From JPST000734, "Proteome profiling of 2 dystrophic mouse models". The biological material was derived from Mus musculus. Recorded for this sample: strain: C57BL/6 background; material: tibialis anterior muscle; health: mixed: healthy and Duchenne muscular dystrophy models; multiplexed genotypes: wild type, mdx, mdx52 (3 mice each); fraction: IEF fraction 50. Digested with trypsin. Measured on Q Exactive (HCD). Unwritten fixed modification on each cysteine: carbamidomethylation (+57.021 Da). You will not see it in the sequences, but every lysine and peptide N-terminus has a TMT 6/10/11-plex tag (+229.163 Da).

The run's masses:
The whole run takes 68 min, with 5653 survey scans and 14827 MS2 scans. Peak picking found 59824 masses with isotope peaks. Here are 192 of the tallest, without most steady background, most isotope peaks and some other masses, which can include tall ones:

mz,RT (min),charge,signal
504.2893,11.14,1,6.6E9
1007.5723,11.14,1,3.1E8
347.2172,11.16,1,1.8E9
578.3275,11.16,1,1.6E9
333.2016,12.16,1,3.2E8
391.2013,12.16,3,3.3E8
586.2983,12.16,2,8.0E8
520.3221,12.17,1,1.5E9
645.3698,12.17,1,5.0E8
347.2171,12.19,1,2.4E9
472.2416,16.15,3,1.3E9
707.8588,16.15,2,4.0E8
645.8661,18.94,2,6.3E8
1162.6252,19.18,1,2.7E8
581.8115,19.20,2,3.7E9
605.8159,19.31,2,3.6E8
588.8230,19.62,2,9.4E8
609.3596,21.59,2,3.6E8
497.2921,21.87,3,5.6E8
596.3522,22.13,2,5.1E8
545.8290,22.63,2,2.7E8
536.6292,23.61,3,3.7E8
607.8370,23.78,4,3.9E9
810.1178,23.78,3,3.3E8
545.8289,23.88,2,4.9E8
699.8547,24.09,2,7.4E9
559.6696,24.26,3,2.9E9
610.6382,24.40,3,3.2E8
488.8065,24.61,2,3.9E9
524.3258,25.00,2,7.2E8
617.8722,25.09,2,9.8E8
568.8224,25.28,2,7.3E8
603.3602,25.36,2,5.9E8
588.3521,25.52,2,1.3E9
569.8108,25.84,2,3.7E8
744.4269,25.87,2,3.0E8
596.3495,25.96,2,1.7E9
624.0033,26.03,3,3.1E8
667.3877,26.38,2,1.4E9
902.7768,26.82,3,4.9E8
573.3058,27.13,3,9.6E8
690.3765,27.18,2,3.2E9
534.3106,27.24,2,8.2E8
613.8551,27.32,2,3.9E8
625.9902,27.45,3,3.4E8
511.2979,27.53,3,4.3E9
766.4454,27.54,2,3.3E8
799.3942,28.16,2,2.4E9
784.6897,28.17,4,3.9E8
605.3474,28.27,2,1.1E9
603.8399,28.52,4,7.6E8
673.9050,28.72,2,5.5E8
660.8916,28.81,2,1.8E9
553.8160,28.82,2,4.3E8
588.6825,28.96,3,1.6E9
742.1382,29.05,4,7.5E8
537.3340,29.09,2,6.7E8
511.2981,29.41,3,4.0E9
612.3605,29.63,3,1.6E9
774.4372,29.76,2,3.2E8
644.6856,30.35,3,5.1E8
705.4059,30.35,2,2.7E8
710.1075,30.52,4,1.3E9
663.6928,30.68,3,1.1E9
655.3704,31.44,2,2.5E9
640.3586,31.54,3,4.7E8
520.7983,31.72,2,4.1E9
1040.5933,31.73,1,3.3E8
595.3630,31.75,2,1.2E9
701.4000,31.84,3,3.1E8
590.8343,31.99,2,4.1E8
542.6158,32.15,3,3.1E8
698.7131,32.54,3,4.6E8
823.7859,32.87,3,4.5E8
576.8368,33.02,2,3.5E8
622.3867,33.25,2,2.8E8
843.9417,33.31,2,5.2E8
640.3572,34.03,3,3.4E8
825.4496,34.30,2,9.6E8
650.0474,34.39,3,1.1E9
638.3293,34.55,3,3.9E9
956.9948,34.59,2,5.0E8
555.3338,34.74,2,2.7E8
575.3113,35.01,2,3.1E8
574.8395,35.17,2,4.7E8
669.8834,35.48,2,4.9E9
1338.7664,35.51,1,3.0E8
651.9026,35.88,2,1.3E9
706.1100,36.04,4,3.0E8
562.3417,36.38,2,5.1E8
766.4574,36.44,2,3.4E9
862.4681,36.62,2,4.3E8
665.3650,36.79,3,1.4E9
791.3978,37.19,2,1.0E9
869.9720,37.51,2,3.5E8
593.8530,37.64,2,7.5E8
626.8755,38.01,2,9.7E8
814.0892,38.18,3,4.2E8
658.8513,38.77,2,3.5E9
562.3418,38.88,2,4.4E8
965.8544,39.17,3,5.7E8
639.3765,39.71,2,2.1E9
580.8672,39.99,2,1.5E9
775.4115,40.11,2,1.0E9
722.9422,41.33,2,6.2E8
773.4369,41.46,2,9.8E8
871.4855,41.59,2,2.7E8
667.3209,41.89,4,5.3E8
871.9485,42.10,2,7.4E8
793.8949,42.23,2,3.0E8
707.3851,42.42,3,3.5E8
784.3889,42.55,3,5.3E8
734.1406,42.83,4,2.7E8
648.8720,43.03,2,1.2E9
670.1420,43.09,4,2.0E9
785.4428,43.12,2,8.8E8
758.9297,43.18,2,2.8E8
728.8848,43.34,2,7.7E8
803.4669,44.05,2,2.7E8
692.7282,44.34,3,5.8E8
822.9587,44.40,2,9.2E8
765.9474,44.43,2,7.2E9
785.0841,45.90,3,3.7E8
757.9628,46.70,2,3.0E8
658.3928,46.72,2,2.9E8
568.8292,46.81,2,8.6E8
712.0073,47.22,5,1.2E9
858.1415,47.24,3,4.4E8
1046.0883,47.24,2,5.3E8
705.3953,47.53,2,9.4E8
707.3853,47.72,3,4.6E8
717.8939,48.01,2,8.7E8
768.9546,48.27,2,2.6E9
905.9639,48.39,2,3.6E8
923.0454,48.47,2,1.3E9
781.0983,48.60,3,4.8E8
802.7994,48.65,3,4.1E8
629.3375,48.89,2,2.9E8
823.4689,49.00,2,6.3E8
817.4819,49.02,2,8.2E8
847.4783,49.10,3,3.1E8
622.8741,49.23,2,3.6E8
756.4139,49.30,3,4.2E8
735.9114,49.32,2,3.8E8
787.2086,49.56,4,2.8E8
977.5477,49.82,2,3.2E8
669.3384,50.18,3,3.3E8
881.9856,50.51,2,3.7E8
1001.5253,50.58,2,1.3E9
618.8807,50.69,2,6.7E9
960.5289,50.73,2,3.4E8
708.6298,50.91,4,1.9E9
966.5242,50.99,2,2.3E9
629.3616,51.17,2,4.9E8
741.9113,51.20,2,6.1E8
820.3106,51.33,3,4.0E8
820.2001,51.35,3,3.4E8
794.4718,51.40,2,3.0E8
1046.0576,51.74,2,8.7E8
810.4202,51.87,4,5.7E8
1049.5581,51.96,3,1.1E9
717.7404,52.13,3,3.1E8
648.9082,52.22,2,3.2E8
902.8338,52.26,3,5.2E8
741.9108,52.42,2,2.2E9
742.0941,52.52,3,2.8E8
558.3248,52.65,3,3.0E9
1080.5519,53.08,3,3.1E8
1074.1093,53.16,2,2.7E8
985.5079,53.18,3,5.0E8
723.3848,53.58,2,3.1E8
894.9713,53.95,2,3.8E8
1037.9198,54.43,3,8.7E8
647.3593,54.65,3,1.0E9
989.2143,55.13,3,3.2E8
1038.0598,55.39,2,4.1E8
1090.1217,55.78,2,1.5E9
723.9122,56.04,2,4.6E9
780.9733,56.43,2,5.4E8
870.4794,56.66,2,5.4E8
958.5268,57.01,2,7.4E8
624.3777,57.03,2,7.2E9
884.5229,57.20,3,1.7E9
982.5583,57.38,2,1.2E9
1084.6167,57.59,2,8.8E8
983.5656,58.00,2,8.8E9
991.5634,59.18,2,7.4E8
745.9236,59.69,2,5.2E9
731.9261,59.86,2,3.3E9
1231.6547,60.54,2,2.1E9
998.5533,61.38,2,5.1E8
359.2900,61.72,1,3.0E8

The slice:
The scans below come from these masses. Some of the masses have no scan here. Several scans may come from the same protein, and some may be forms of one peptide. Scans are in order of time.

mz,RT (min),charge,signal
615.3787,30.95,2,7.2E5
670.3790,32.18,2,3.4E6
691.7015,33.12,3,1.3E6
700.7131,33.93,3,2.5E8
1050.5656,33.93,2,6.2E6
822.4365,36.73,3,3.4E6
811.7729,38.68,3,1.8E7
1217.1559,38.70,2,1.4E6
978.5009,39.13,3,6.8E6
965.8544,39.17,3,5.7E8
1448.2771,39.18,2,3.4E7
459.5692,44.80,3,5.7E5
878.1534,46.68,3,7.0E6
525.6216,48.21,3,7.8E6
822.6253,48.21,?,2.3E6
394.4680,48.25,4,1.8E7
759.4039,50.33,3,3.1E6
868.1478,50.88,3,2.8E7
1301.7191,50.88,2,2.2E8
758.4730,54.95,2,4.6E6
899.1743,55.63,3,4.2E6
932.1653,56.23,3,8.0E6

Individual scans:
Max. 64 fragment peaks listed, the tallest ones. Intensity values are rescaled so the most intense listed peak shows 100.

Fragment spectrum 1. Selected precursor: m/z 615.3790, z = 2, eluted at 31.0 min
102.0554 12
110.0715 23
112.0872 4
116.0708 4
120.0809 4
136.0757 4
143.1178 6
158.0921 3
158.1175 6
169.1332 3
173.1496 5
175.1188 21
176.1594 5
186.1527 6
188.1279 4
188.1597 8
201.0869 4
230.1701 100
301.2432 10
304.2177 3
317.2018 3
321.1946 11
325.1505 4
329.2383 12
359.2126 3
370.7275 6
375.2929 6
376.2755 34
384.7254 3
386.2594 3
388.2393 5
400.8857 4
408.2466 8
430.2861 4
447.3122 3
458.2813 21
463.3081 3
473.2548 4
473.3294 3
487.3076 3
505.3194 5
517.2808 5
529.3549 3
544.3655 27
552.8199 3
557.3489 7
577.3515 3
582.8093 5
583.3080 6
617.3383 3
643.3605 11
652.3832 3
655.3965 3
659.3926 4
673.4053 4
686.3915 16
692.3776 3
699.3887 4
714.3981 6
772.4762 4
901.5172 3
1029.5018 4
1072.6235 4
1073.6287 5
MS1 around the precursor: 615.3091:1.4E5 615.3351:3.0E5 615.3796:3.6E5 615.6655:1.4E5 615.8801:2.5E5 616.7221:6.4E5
Hits:
1. VEVEPAK (prob. 99%)
Fragment assignments: 102.0554 = imm E; 230.1701 = cleaved tag; 301.2432 = a1; 329.2383 = b1; 376.2755 = y1; 430.2861 = a2; 447.3122 = y2; 458.2813 = b2; 529.3549 = a3; 544.3655 = y3; 557.3489 = b3; 655.3965 = y4-H2O; 673.4053 = y4; 686.3915 = b4; 772.4762 = y5; 901.5172 = y6

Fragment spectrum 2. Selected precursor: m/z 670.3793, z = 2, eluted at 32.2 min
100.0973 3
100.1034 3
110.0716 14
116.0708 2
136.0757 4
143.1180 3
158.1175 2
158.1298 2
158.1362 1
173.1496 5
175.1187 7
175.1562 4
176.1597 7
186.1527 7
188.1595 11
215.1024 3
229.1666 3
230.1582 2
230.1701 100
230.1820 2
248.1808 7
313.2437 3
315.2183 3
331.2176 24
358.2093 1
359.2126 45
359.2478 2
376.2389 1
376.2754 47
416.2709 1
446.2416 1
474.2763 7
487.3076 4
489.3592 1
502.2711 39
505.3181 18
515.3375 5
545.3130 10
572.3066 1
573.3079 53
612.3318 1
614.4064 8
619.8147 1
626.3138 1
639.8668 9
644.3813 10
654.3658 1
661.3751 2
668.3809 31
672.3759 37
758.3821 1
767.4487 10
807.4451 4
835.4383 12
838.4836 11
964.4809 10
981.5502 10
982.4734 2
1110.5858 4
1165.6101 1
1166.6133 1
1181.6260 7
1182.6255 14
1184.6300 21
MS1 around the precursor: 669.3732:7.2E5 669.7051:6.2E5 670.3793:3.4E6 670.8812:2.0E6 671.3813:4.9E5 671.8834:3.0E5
Hits:
1. EE[+14.0157]AVYEK (prob. 90%)
Fragment assignments: 136.0757 = imm Y; 215.1024 = internal E[+14.0157]A; 230.1701 = cleaved tag; 331.2176 = a1; 359.2126 = b1; 359.2478 = y1-NH3; 376.2754 = y1; 474.2763 = a2; 487.3076 = y2-H2O; 502.2711 = b2; 505.3181 = y2; 545.3130 = a3; 573.3079 = b3; 644.3813 = a4; 654.3658 = b4-H2O; 661.3751 = prec-H2O++; 668.3809 = y3; 672.3759 = b4; 767.4487 = y4; 807.4451 = a5; 835.4383 = b5; 838.4836 = y5; 964.4809 = b6; 981.5502 = y6

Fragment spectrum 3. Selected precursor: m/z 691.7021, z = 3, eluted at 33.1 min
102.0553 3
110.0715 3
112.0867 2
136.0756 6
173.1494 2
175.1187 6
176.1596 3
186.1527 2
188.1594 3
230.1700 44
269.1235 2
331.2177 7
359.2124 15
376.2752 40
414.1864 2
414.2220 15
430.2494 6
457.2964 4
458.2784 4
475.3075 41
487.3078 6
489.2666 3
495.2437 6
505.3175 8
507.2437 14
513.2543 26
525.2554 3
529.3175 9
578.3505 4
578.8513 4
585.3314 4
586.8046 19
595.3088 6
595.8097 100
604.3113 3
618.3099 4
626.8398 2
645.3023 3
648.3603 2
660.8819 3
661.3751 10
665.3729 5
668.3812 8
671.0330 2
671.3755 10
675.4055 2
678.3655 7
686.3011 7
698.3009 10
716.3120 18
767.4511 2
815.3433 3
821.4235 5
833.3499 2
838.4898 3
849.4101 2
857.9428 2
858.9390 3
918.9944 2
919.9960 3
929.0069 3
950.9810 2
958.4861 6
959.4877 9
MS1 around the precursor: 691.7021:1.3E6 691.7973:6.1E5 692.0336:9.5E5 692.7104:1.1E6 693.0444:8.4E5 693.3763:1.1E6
Against scan 2, the neutral mass is about 733.34 Da heavier. Shared peaks include that scan's b1, y1, y2, y3, y4 and y5.
Hits:
1. EAVYEREEAVYEK (prob. 99%)
Fragment assignments: 102.0553 = imm E; 112.0867 = imm R-NH3; 136.0756 = imm Y; 230.1700 = cleaved tag; 331.2177 = a1; 359.2124 = b1; 376.2752 = y1; 430.2494 = b2; 487.3078 = y2-H2O; 489.2666 = b6++; 505.3175 = y2; 529.3175 = b3; 618.3099 = b8++; 626.8398 = y8++; 668.3812 = y3; 767.4511 = y4; 821.4235 = b5; 838.4898 = y5; 849.4101 = b12++; 857.9428 = y12++

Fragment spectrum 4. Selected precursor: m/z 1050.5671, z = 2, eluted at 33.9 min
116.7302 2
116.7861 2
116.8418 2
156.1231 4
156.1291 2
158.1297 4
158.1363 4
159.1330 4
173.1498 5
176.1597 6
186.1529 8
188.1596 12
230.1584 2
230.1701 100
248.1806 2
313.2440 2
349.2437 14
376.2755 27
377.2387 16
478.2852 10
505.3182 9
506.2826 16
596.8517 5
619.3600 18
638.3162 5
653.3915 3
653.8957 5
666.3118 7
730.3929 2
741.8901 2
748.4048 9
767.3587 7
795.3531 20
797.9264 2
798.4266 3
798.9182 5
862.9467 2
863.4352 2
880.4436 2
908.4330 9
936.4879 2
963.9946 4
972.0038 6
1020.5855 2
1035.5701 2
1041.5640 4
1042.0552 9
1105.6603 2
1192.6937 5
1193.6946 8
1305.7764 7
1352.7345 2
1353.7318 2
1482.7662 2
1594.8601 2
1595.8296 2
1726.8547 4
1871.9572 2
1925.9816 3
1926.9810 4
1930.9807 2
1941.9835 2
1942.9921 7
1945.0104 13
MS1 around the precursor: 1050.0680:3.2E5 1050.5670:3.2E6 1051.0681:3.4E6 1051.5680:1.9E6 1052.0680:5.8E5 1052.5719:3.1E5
Hits:
1. FECEISKENEK (prob. 99%)
Fragment assignments: 230.1701 = cleaved tag; 349.2437 = a1; 376.2755 = y1; 377.2387 = b1; 478.2852 = a2; 505.3182 = y2; 506.2826 = b2; 596.8517 = y6++; 619.3600 = y3; 638.3162 = a3; 653.3915 = y7++; 666.3118 = b3; 730.3929 = y4-H2O; 748.4048 = y4; 767.3587 = a4; 795.3531 = b4; 797.9264 = y9++; 798.4266 = y9++ 13C; 880.4436 = a5; 908.4330 = b5; 1041.5640 = prec-H2O++; 1042.0552 = prec-NH3++; 1105.6603 = y5; 1192.6937 = y6; 1305.7764 = y7; 1352.7345 = b7; 1353.7318 = b7 13C; 1594.8601 = y9; 1595.8296 = b9

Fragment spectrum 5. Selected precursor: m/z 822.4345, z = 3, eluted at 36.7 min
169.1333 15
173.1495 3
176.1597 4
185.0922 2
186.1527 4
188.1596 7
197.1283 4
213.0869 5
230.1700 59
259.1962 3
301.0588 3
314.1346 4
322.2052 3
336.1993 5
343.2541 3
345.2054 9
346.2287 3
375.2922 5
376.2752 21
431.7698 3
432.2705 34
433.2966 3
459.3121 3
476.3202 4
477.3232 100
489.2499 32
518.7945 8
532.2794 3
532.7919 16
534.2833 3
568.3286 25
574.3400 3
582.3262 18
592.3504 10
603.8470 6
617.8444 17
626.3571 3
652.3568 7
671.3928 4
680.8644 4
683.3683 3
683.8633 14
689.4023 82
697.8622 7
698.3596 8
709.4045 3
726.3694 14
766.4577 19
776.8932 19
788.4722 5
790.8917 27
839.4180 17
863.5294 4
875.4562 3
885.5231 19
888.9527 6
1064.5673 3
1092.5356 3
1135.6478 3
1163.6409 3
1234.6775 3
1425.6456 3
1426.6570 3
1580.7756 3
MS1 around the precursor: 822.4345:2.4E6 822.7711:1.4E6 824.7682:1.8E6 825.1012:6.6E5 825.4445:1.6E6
Hits:
1. GSDKW[+31.9898]VACGEPVPDTK (prob. 90%)
Fragment assignments: 169.1333 = internal PV-CO; 185.0922 = internal PD-CO; 197.1283 = internal PV; 213.0869 = internal PD; 230.1700 = cleaved tag; 259.1962 = a1; 314.1346 = internal PDT; 336.1993 = y4-H2O++; 345.2054 = y4++; 346.2287 = a2; 376.2752 = y1; 459.3121 = y2-H2O; 477.3232 = y2; 489.2499 = b3; 532.7919 = b5++; 574.3400 = y3-H2O; 582.3262 = b6++; 592.3504 = y3; 617.8444 = b7++; 671.3928 = y4-H2O; 689.4023 = y4; 697.8622 = b8++; 698.3596 = b8++ 13C; 726.3694 = b9++; 788.4722 = y5; 790.8917 = b10++; 839.4180 = b11++; 885.5231 = y6; 888.9527 = b12++; 1064.5673 = b5; 1135.6478 = a6; 1163.6409 = b6; 1234.6775 = b7; 1580.7756 = b10

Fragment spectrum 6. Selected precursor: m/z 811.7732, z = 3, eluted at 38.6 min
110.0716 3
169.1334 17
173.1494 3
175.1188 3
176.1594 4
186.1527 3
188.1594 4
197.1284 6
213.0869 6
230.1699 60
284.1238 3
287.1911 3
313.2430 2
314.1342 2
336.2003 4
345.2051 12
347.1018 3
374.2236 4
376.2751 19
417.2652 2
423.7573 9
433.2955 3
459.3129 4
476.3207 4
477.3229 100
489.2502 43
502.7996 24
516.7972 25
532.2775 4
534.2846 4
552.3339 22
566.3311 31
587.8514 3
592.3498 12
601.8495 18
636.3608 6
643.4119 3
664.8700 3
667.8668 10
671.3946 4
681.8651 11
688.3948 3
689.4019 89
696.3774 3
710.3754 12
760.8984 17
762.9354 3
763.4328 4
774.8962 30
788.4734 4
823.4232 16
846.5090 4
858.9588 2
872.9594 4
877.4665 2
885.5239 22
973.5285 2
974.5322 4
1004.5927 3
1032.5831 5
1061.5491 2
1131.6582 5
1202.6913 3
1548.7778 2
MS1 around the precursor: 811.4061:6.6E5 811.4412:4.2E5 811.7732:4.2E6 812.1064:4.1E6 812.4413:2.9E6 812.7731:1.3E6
Relative to scan 5, this peptide measures about 31.98 Da lighter. Recurring here: scan 5's b3, y1, y2, y3, y4, y4++, y5 and y6. Moved by the same mass, divided by the ion's charge: that scan's b5 to 1032.5831, b5++ to 516.7972, b6 to 1131.6582, b6++ to 566.3311, b7 to 1202.6913.
Hits:
1. GSDKWVACGEPVPDTK (prob. 99%)
Fragment assignments: 169.1334 = internal PV-CO; 197.1284 = internal PV; 213.0869 = internal PD; 230.1699 = cleaved tag; 284.1238 = internal GEP; 287.1911 = b1; 314.1342 = internal PDT; 336.2003 = y4-H2O++; 345.2051 = y4++; 347.1018 = internal CGE; 374.2236 = b2; 376.2751 = y1; 423.7573 = b4++; 459.3129 = y2-H2O; 477.3229 = y2; 489.2502 = b3; 516.7972 = b5++; 566.3311 = b6++; 592.3498 = y3; 601.8495 = b7++; 643.4119 = internal KWV; 671.3946 = y4-H2O; 681.8651 = b8++; 689.4019 = y4; 710.3754 = b9++; 774.8962 = b10++; 788.4734 = y5; 823.4232 = b11++; 846.5090 = b4; 872.9594 = b12++; 885.5239 = y6; 1004.5927 = a5; 1032.5831 = b5; 1131.6582 = b6; 1202.6913 = b7; 1548.7778 = b10

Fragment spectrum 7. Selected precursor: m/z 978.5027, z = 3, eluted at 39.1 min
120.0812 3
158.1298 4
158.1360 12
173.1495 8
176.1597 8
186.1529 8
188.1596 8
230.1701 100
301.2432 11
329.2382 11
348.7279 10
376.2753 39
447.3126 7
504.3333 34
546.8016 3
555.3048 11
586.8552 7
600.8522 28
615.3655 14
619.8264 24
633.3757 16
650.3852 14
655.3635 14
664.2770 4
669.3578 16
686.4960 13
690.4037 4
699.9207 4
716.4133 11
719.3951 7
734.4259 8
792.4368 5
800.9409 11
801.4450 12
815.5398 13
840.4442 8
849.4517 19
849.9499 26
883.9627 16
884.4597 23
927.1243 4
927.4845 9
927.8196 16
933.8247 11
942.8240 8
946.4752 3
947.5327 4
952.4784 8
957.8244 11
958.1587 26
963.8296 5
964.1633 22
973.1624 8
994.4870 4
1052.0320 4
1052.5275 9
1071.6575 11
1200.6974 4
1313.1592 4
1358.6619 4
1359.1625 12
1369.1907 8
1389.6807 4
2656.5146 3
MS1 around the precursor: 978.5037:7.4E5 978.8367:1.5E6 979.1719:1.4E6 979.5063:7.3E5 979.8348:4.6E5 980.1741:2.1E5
Hits: unidentified

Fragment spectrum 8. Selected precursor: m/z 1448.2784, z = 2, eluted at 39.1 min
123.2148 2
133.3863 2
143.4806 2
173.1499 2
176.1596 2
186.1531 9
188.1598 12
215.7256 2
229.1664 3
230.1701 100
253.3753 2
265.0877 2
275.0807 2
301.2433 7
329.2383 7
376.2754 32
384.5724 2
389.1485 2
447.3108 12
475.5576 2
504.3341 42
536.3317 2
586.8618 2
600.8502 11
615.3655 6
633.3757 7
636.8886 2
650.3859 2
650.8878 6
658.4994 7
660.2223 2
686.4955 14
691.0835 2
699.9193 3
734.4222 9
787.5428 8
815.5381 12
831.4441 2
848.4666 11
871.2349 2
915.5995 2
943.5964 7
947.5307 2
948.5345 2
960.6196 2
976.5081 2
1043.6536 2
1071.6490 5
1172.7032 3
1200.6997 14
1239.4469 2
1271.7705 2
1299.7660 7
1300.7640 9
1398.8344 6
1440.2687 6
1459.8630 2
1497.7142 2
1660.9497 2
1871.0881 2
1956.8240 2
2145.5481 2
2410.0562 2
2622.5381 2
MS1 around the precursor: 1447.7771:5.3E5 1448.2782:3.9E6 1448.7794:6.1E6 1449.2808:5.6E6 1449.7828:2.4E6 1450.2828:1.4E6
Hits:
1. VKEQQEVVFNCEVNTEGAK (prob. 99%)
Fragment assignments: 230.1701 = cleaved tag; 275.0807 = internal NC; 301.2433 = a1; 329.2383 = b1; 376.2754 = y1; 389.1485 = internal CEV; 447.3108 = y2; 504.3341 = y3; 615.3655 = y4-H2O; 633.3757 = y4; 658.4994 = a2; 686.4955 = b2; 734.4222 = y5; 787.5428 = a3; 815.5381 = b3; 831.4441 = y6-NH3; 848.4666 = y6; 915.5995 = a4; 943.5964 = b4; 947.5307 = y7; 948.5345 = y7 13C; 1043.6536 = a5; 1071.6490 = b5; 1172.7032 = a6; 1200.6997 = b6; 1271.7705 = a7; 1299.7660 = b7; 1300.7640 = b7 13C; 1398.8344 = b8; 1497.7142 = y11

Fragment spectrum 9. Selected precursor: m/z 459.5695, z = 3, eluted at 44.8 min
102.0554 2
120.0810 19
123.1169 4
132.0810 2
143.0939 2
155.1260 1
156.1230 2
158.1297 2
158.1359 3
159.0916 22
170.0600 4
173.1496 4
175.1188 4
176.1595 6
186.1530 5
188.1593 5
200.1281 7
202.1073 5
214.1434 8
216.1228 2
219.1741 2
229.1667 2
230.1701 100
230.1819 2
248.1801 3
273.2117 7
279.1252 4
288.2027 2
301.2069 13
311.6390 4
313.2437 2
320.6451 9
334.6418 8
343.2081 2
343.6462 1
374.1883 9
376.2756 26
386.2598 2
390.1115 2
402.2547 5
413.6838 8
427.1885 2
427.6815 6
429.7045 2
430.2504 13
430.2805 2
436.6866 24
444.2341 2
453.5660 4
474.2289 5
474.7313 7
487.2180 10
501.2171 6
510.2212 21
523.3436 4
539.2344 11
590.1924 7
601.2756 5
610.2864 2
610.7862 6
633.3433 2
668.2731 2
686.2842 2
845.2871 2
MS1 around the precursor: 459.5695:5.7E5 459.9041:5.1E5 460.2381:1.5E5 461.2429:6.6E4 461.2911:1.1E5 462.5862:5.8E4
Hits: no confident match

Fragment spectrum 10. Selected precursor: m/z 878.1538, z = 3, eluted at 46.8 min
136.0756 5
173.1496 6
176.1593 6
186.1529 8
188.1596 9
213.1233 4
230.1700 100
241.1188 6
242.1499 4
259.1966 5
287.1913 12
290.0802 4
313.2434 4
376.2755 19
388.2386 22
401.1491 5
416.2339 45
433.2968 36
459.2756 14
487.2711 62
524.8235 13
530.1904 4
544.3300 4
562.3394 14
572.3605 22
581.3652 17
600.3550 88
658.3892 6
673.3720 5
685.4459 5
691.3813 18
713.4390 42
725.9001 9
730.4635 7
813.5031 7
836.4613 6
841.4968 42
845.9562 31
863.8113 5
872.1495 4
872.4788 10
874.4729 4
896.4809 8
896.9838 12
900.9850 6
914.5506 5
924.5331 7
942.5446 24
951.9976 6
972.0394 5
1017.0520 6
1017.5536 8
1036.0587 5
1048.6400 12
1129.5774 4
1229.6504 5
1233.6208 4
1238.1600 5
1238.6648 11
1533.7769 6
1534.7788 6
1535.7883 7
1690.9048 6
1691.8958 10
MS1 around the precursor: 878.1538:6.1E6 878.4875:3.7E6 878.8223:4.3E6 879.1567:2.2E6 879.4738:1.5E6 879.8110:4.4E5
Hits:
1. GEALLQTPE[+14.0157]CEIKEEGK (prob. 80%)
2. GEALLQTPECE[+14.0157]IKEEGK (prob. 5%)
Localization is not certain.
Fragment assignments (top candidate): 213.1233 = internal PE[+14.0157]-CO; 230.1700 = cleaved tag; 241.1188 = internal PE[+14.0157]; 242.1499 = internal LQ; 259.1966 = a1; 287.1913 = b1; 290.0802 = internal CE; 376.2755 = y1; 388.2386 = a2; 401.1491 = internal PE[+14.0157]C; 416.2339 = b2; 433.2968 = y2; 459.2756 = a3; 487.2711 = b3; 524.8235 = y5++; 530.1904 = internal PE[+14.0157]CE; 544.3300 = y3-H2O; 562.3394 = y3; 572.3605 = y6-H2O++; 581.3652 = y6++; 600.3550 = b4; 673.3720 = y4-H2O; 685.4459 = a5; 691.3813 = y4; 713.4390 = b5; 725.9001 = y8++; 813.5031 = a6; 841.4968 = b6; 845.9562 = y10++; 872.1495 = prec-H2O+++; 872.4788 = prec-NH3+++; 896.4809 = y11++; 896.9838 = y11++ 13C; 914.5506 = a7; 924.5331 = b7-H2O; 942.5446 = b7; 951.9976 = y12-NH3++; 1017.0520 = y13++; 1017.5536 = y13++ 13C; 1036.0587 = b14++; 1048.6400 = y5; 1690.9048 = y10; 1691.8958 = y10 13C

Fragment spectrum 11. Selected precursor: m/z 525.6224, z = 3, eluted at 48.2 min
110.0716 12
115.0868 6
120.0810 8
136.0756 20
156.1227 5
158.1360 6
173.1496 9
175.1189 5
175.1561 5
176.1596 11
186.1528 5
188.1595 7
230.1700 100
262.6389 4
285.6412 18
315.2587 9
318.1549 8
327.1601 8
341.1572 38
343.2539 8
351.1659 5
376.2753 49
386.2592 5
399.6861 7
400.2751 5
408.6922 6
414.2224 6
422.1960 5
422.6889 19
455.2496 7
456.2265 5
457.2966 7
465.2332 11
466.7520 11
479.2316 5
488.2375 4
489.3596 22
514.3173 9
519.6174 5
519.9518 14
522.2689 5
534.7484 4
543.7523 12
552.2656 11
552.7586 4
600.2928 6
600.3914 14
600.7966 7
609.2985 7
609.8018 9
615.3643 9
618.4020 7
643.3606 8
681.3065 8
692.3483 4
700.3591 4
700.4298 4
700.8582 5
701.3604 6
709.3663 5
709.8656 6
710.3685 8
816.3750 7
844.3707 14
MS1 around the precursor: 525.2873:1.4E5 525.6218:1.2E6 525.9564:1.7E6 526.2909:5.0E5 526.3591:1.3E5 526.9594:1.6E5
Hits:
1. IGGGEYIELK plus a calcium ion in place of two protons (+37.947 Da), site not determined (prob. 90%)
Fragment assignments: 136.0756 = imm Y; 230.1700 = cleaved tag; 315.2587 = a1; 343.2539 = b1; 376.2753 = y1; 400.2751 = b2; 457.2966 = b3; 489.3596 = y2; 514.3173 = b4; 519.6174 = prec-H2O+++; 522.2689 = y6-H2O++; 600.3914 = y3-H2O; 618.4020 = y3; 681.3065 = b5; 816.3750 = a6; 844.3707 = b6

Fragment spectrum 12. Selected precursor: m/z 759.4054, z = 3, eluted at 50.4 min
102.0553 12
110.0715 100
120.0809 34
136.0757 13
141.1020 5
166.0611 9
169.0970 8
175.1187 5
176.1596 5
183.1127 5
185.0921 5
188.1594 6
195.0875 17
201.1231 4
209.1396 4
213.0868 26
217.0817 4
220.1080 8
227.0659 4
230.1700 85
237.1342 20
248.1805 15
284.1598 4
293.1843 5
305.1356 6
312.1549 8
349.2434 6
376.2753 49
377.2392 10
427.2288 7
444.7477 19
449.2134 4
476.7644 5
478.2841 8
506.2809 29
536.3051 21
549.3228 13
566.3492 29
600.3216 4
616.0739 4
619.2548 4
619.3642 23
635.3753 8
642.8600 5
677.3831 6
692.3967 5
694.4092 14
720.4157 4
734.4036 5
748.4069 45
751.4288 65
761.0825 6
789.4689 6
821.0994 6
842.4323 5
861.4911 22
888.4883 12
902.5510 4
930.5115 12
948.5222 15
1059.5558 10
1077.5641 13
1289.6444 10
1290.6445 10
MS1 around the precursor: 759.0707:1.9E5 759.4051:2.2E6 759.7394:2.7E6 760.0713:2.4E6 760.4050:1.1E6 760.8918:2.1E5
Hits:
1. FEIELSEPDVHGQW[+3.9949]K (prob. 90%)
Fragment assignments: 102.0553 = imm E; 110.0715 = imm H; 120.0809 = imm F; 183.1127 = internal LS-H2O; 185.0921 = internal PD-CO; 195.0875 = internal HG; 201.1231 = internal LS; 209.1396 = internal VH-CO; 213.0868 = internal PD; 217.0817 = internal SE; 230.1700 = cleaved tag; 237.1342 = internal VH; 312.1549 = internal PDV; 349.2434 = a1; 376.2753 = y1; 377.2392 = b1; 444.7477 = y5++; 449.2134 = internal PDVH; 478.2841 = a2; 506.2809 = b2; 549.3228 = y2-NH3; 566.3492 = y2; 600.3216 = y8++; 619.3642 = b3; 677.3831 = y3-NH3; 694.4092 = y3; 720.4157 = a4; 734.4036 = y4-NH3; 748.4069 = b4; 751.4288 = y4; 861.4911 = b5; 888.4883 = y5; 930.5115 = b6-H2O; 948.5222 = b6; 1059.5558 = b7-H2O; 1077.5641 = b7; 1289.6444 = b9; 1290.6445 = b9 13C

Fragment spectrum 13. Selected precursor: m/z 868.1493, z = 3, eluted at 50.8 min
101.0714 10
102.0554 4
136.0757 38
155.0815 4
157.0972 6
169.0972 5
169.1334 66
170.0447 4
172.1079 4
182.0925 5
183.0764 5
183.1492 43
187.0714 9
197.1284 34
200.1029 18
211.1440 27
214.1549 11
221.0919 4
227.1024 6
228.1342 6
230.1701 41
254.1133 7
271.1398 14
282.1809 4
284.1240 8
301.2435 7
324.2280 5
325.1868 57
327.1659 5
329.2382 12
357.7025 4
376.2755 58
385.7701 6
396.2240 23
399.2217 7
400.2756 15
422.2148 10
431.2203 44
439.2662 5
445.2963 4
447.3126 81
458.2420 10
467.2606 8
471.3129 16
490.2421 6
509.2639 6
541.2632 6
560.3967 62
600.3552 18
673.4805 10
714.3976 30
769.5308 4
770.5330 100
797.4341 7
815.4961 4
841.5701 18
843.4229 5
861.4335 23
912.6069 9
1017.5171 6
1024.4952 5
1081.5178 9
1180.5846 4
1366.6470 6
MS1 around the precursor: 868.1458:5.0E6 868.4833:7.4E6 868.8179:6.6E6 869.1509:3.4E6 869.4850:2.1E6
Hits:
1. VAAENM[+15.9949]YGVGEPVQAAPIIAK (prob. 99%)
Fragment assignments: 101.0714 = imm Q; 102.0554 = imm E; 136.0757 = imm Y; 157.0972 = internal GV; 169.0972 = internal AP; 169.1334 = internal PV-CO; 172.1079 = internal QA-CO; 183.1492 = internal PI-CO; 187.0714 = internal GE; 197.1284 = internal PV; 200.1029 = internal QA; 211.1440 = internal PI; 221.0919 = internal YG; 227.1024 = internal EP; 228.1342 = internal VQ; 230.1701 = cleaved tag; 271.1398 = internal QAA; 282.1809 = internal API; 284.1240 = internal GEP; 301.2435 = a1; 324.2280 = internal PII; 325.1868 = internal PVQ; 329.2382 = b1; 376.2755 = y1; 385.7701 = y5++; 396.2240 = internal PVQA; 400.2756 = b2; 447.3126 = y2; 467.2606 = internal PVQAA; 471.3129 = b3; 560.3967 = y3; 600.3552 = b4; 673.4805 = y4; 714.3976 = b5; 770.5330 = y5; 797.4341 = b6-CH4SO; 841.5701 = y6; 843.4229 = b6-H2O; 861.4335 = b6; 912.6069 = y7; 1017.5171 = b8-CH4SO; 1024.4952 = b7; 1081.5178 = b8; 1180.5846 = b9; 1366.6470 = b11

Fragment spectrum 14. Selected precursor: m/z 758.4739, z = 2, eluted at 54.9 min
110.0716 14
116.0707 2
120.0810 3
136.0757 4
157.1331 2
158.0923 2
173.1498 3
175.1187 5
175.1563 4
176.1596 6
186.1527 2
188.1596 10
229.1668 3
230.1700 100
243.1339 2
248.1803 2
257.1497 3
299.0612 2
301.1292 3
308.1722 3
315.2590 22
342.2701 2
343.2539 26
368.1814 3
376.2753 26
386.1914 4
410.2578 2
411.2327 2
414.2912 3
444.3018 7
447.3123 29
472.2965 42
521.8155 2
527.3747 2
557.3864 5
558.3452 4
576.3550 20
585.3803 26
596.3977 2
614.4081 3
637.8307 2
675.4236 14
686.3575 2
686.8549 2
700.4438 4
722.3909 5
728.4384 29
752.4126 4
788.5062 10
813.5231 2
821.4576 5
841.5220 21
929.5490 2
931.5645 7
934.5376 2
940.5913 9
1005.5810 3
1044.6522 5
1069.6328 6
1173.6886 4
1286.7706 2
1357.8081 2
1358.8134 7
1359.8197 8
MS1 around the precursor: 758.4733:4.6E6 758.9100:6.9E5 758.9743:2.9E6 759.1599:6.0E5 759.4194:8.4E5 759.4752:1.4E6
Hits:
1. IELE[+14.0157]LVEAK (prob. 90%)
Fragment assignments: 230.1700 = cleaved tag; 243.1339 = internal EL; 257.1497 = internal LE[+14.0157]; 315.2590 = a1; 343.2539 = b1; 368.1814 = internal ELE[+14.0157]-H2O; 376.2753 = y1; 386.1914 = internal ELE[+14.0157]; 444.3018 = a2; 447.3123 = y2; 472.2965 = b2; 557.3864 = a3; 558.3452 = y3-H2O; 576.3550 = y3; 585.3803 = b3; 675.4236 = y4; 700.4438 = a4; 728.4384 = b4; 788.5062 = y5; 813.5231 = a5; 841.5220 = b5; 931.5645 = y6; 940.5913 = b6; 1044.6522 = y7; 1069.6328 = b7; 1173.6886 = y8

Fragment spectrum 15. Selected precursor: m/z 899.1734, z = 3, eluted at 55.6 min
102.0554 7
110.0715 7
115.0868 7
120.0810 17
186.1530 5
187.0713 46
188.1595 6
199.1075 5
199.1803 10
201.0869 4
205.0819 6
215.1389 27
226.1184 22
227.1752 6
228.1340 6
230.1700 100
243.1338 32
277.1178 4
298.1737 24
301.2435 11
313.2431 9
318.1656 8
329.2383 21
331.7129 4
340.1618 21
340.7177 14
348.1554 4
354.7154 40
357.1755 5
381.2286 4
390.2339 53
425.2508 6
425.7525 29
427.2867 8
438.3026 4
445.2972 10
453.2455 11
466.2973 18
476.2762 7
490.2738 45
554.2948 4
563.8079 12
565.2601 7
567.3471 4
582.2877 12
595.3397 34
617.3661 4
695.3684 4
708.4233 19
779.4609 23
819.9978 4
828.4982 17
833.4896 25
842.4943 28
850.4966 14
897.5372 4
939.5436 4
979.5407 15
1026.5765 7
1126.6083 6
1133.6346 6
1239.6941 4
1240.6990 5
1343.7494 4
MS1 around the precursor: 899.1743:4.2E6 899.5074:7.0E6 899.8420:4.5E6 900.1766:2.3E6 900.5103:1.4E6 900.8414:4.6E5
Hits:
1. VHELAAEFISKPQNLEILEG (prob. 99%)
Fragment assignments: 102.0554 = imm E; 110.0715 = imm H; 120.0810 = imm F; 187.0713 = y2-H2O; 199.1803 = internal IL-CO; 201.0869 = internal AE; 205.0819 = y2; 215.1389 = internal EL-CO; 226.1184 = internal PQ; 227.1752 = internal IL; 228.1340 = internal NL; 230.1700 = cleaved tag; 243.1338 = internal EL; 277.1178 = internal EF; 298.1737 = b3++; 301.2435 = a1; 318.1656 = y3; 329.2383 = b1; 340.1618 = internal PQN; 348.1554 = internal AEF; 354.7154 = b4++; 357.1755 = internal NLE; 381.2286 = b5-H2O++; 390.2339 = b5++; 425.7525 = b6++; 427.2867 = internal SK-H2O; 438.3026 = a2; 445.2972 = internal SK; 453.2455 = internal PQNL; 466.2973 = b2; 490.2738 = b7++; 563.8079 = b8++; 567.3471 = a3; 582.2877 = internal PQNLE; 595.3397 = b3; 695.3684 = internal PQNLEI; 708.4233 = b4; 779.4609 = b5; 833.4896 = b11-H2O++; 842.4943 = b11++; 850.4966 = b6; 979.5407 = b7; 1126.6083 = b8; 1239.6941 = b9; 1240.6990 = b9 13C

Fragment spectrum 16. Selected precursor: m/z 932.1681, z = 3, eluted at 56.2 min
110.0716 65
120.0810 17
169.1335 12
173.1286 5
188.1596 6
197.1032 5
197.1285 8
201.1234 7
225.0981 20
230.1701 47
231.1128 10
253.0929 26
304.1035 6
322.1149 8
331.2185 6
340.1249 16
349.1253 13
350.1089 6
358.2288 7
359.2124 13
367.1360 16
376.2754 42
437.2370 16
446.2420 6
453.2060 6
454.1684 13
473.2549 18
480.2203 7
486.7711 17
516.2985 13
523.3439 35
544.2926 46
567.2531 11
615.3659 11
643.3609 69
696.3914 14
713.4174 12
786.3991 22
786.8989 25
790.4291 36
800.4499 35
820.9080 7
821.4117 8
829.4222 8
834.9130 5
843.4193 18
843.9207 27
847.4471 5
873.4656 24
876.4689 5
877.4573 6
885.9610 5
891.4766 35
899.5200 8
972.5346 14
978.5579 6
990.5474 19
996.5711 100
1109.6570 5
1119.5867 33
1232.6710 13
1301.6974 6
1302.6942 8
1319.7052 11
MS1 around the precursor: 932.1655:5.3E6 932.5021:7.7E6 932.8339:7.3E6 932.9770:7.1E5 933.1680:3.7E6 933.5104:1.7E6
Hits:
1. ENAVFTVELSHDNIPVSW[+3.9949]FK (prob. 90%)
Fragment assignments: 110.0716 = imm H; 120.0810 = imm F; 169.1335 = internal PV-CO; 173.1286 = internal TV-CO; 197.1032 = internal SH-CO; 197.1285 = internal PV; 201.1234 = internal TV; 225.0981 = internal SH; 230.1701 = cleaved tag; 253.0929 = internal HD; 322.1149 = internal SHD-H2O; 331.2185 = a1; 340.1249 = internal SHD; 359.2124 = b1; 367.1360 = internal HDN; 376.2754 = y1; 453.2060 = internal LSHD; 454.1684 = internal SHDN; 473.2549 = b2; 480.2203 = internal HDNI; 516.2985 = a3; 523.3439 = y2; 544.2926 = b3; 615.3659 = a4; 643.3609 = b4; 696.3914 = y3-NH3; 713.4174 = y3; 786.3991 = b12++; 786.8989 = b12++ 13C; 790.4291 = b5; 800.4499 = y4; 834.9130 = b13-NH3++; 843.4193 = b13++; 843.9207 = b13++ 13C; 873.4656 = b6-H2O; 891.4766 = b6; 899.5200 = y5; 972.5346 = b7-H2O; 978.5579 = y6-H2O; 990.5474 = b7; 996.5711 = y6; 1109.6570 = y7; 1119.5867 = b8; 1232.6710 = b9; 1301.6974 = b10-H2O; 1302.6942 = b10-H2O 13C; 1319.7052 = b10

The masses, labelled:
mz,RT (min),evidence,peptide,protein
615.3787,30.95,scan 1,VEVEPAK,Ttn
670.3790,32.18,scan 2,EE[+14.0157]AVYEK,Ttn
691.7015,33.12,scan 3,EAVYEREEAVYEK,Ttn
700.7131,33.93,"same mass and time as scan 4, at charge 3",FECEISKENEK,Ttn
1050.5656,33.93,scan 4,FECEISKENEK,Ttn
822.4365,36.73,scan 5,GSDKW[+31.9898]VACGEPVPDTK,Ttn
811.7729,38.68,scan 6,GSDKWVACGEPVPDTK,Ttn
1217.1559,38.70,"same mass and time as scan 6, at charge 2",GSDKWVACGEPVPDTK,Ttn
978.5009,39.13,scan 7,unassigned,-
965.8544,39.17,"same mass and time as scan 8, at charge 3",VKEQQEVVFNCEVNTEGAK,Ttn
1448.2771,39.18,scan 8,VKEQQEVVFNCEVNTEGAK,Ttn
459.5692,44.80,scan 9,unassigned,-
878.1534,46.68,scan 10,GEALLQTPE[+14.0157]CEIKEEGK (site uncertain),Ttn
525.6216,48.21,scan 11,"IGGGEYIELK and a calcium ion in place of two protons (+37.947 Da), position not fixed by the fragments",Ttn
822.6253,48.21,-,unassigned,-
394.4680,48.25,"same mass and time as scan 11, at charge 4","IGGGEYIELK, carrying a calcium ion in place of two protons (+37.947 Da) at an undetermined site",Ttn
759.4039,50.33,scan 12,FEIELSEPDVHGQW[+3.9949]K,Ttn
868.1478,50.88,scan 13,VAAENM[+15.9949]YGVGEPVQAAPIIAK,Ttn
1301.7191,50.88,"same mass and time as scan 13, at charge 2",VAAENM[+15.9949]YGVGEPVQAAPIIAK,Ttn
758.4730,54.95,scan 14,IELE[+14.0157]LVEAK,Ttn
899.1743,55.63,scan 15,VHELAAEFISKPQNLEILEG,Ttn
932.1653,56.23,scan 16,ENAVFTVELSHDNIPVSW[+3.9949]FK,Ttn

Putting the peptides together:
- Scans 1, 2, 3, 4, 5, 6, 8, 10, 11, 12, 13, 14, 15 and 16: 13 peptides of Titin (Ttn, A2ASS6). These scans cover residues 9941-9953, 10425-10431, 11299-11307, 13559-13573, 13733-13752, 13932-13948, 14182-14192, 14336-14355, 14440-14458, 15419-15434, 15646-15666 and 16348-16357 of its 35213 residues.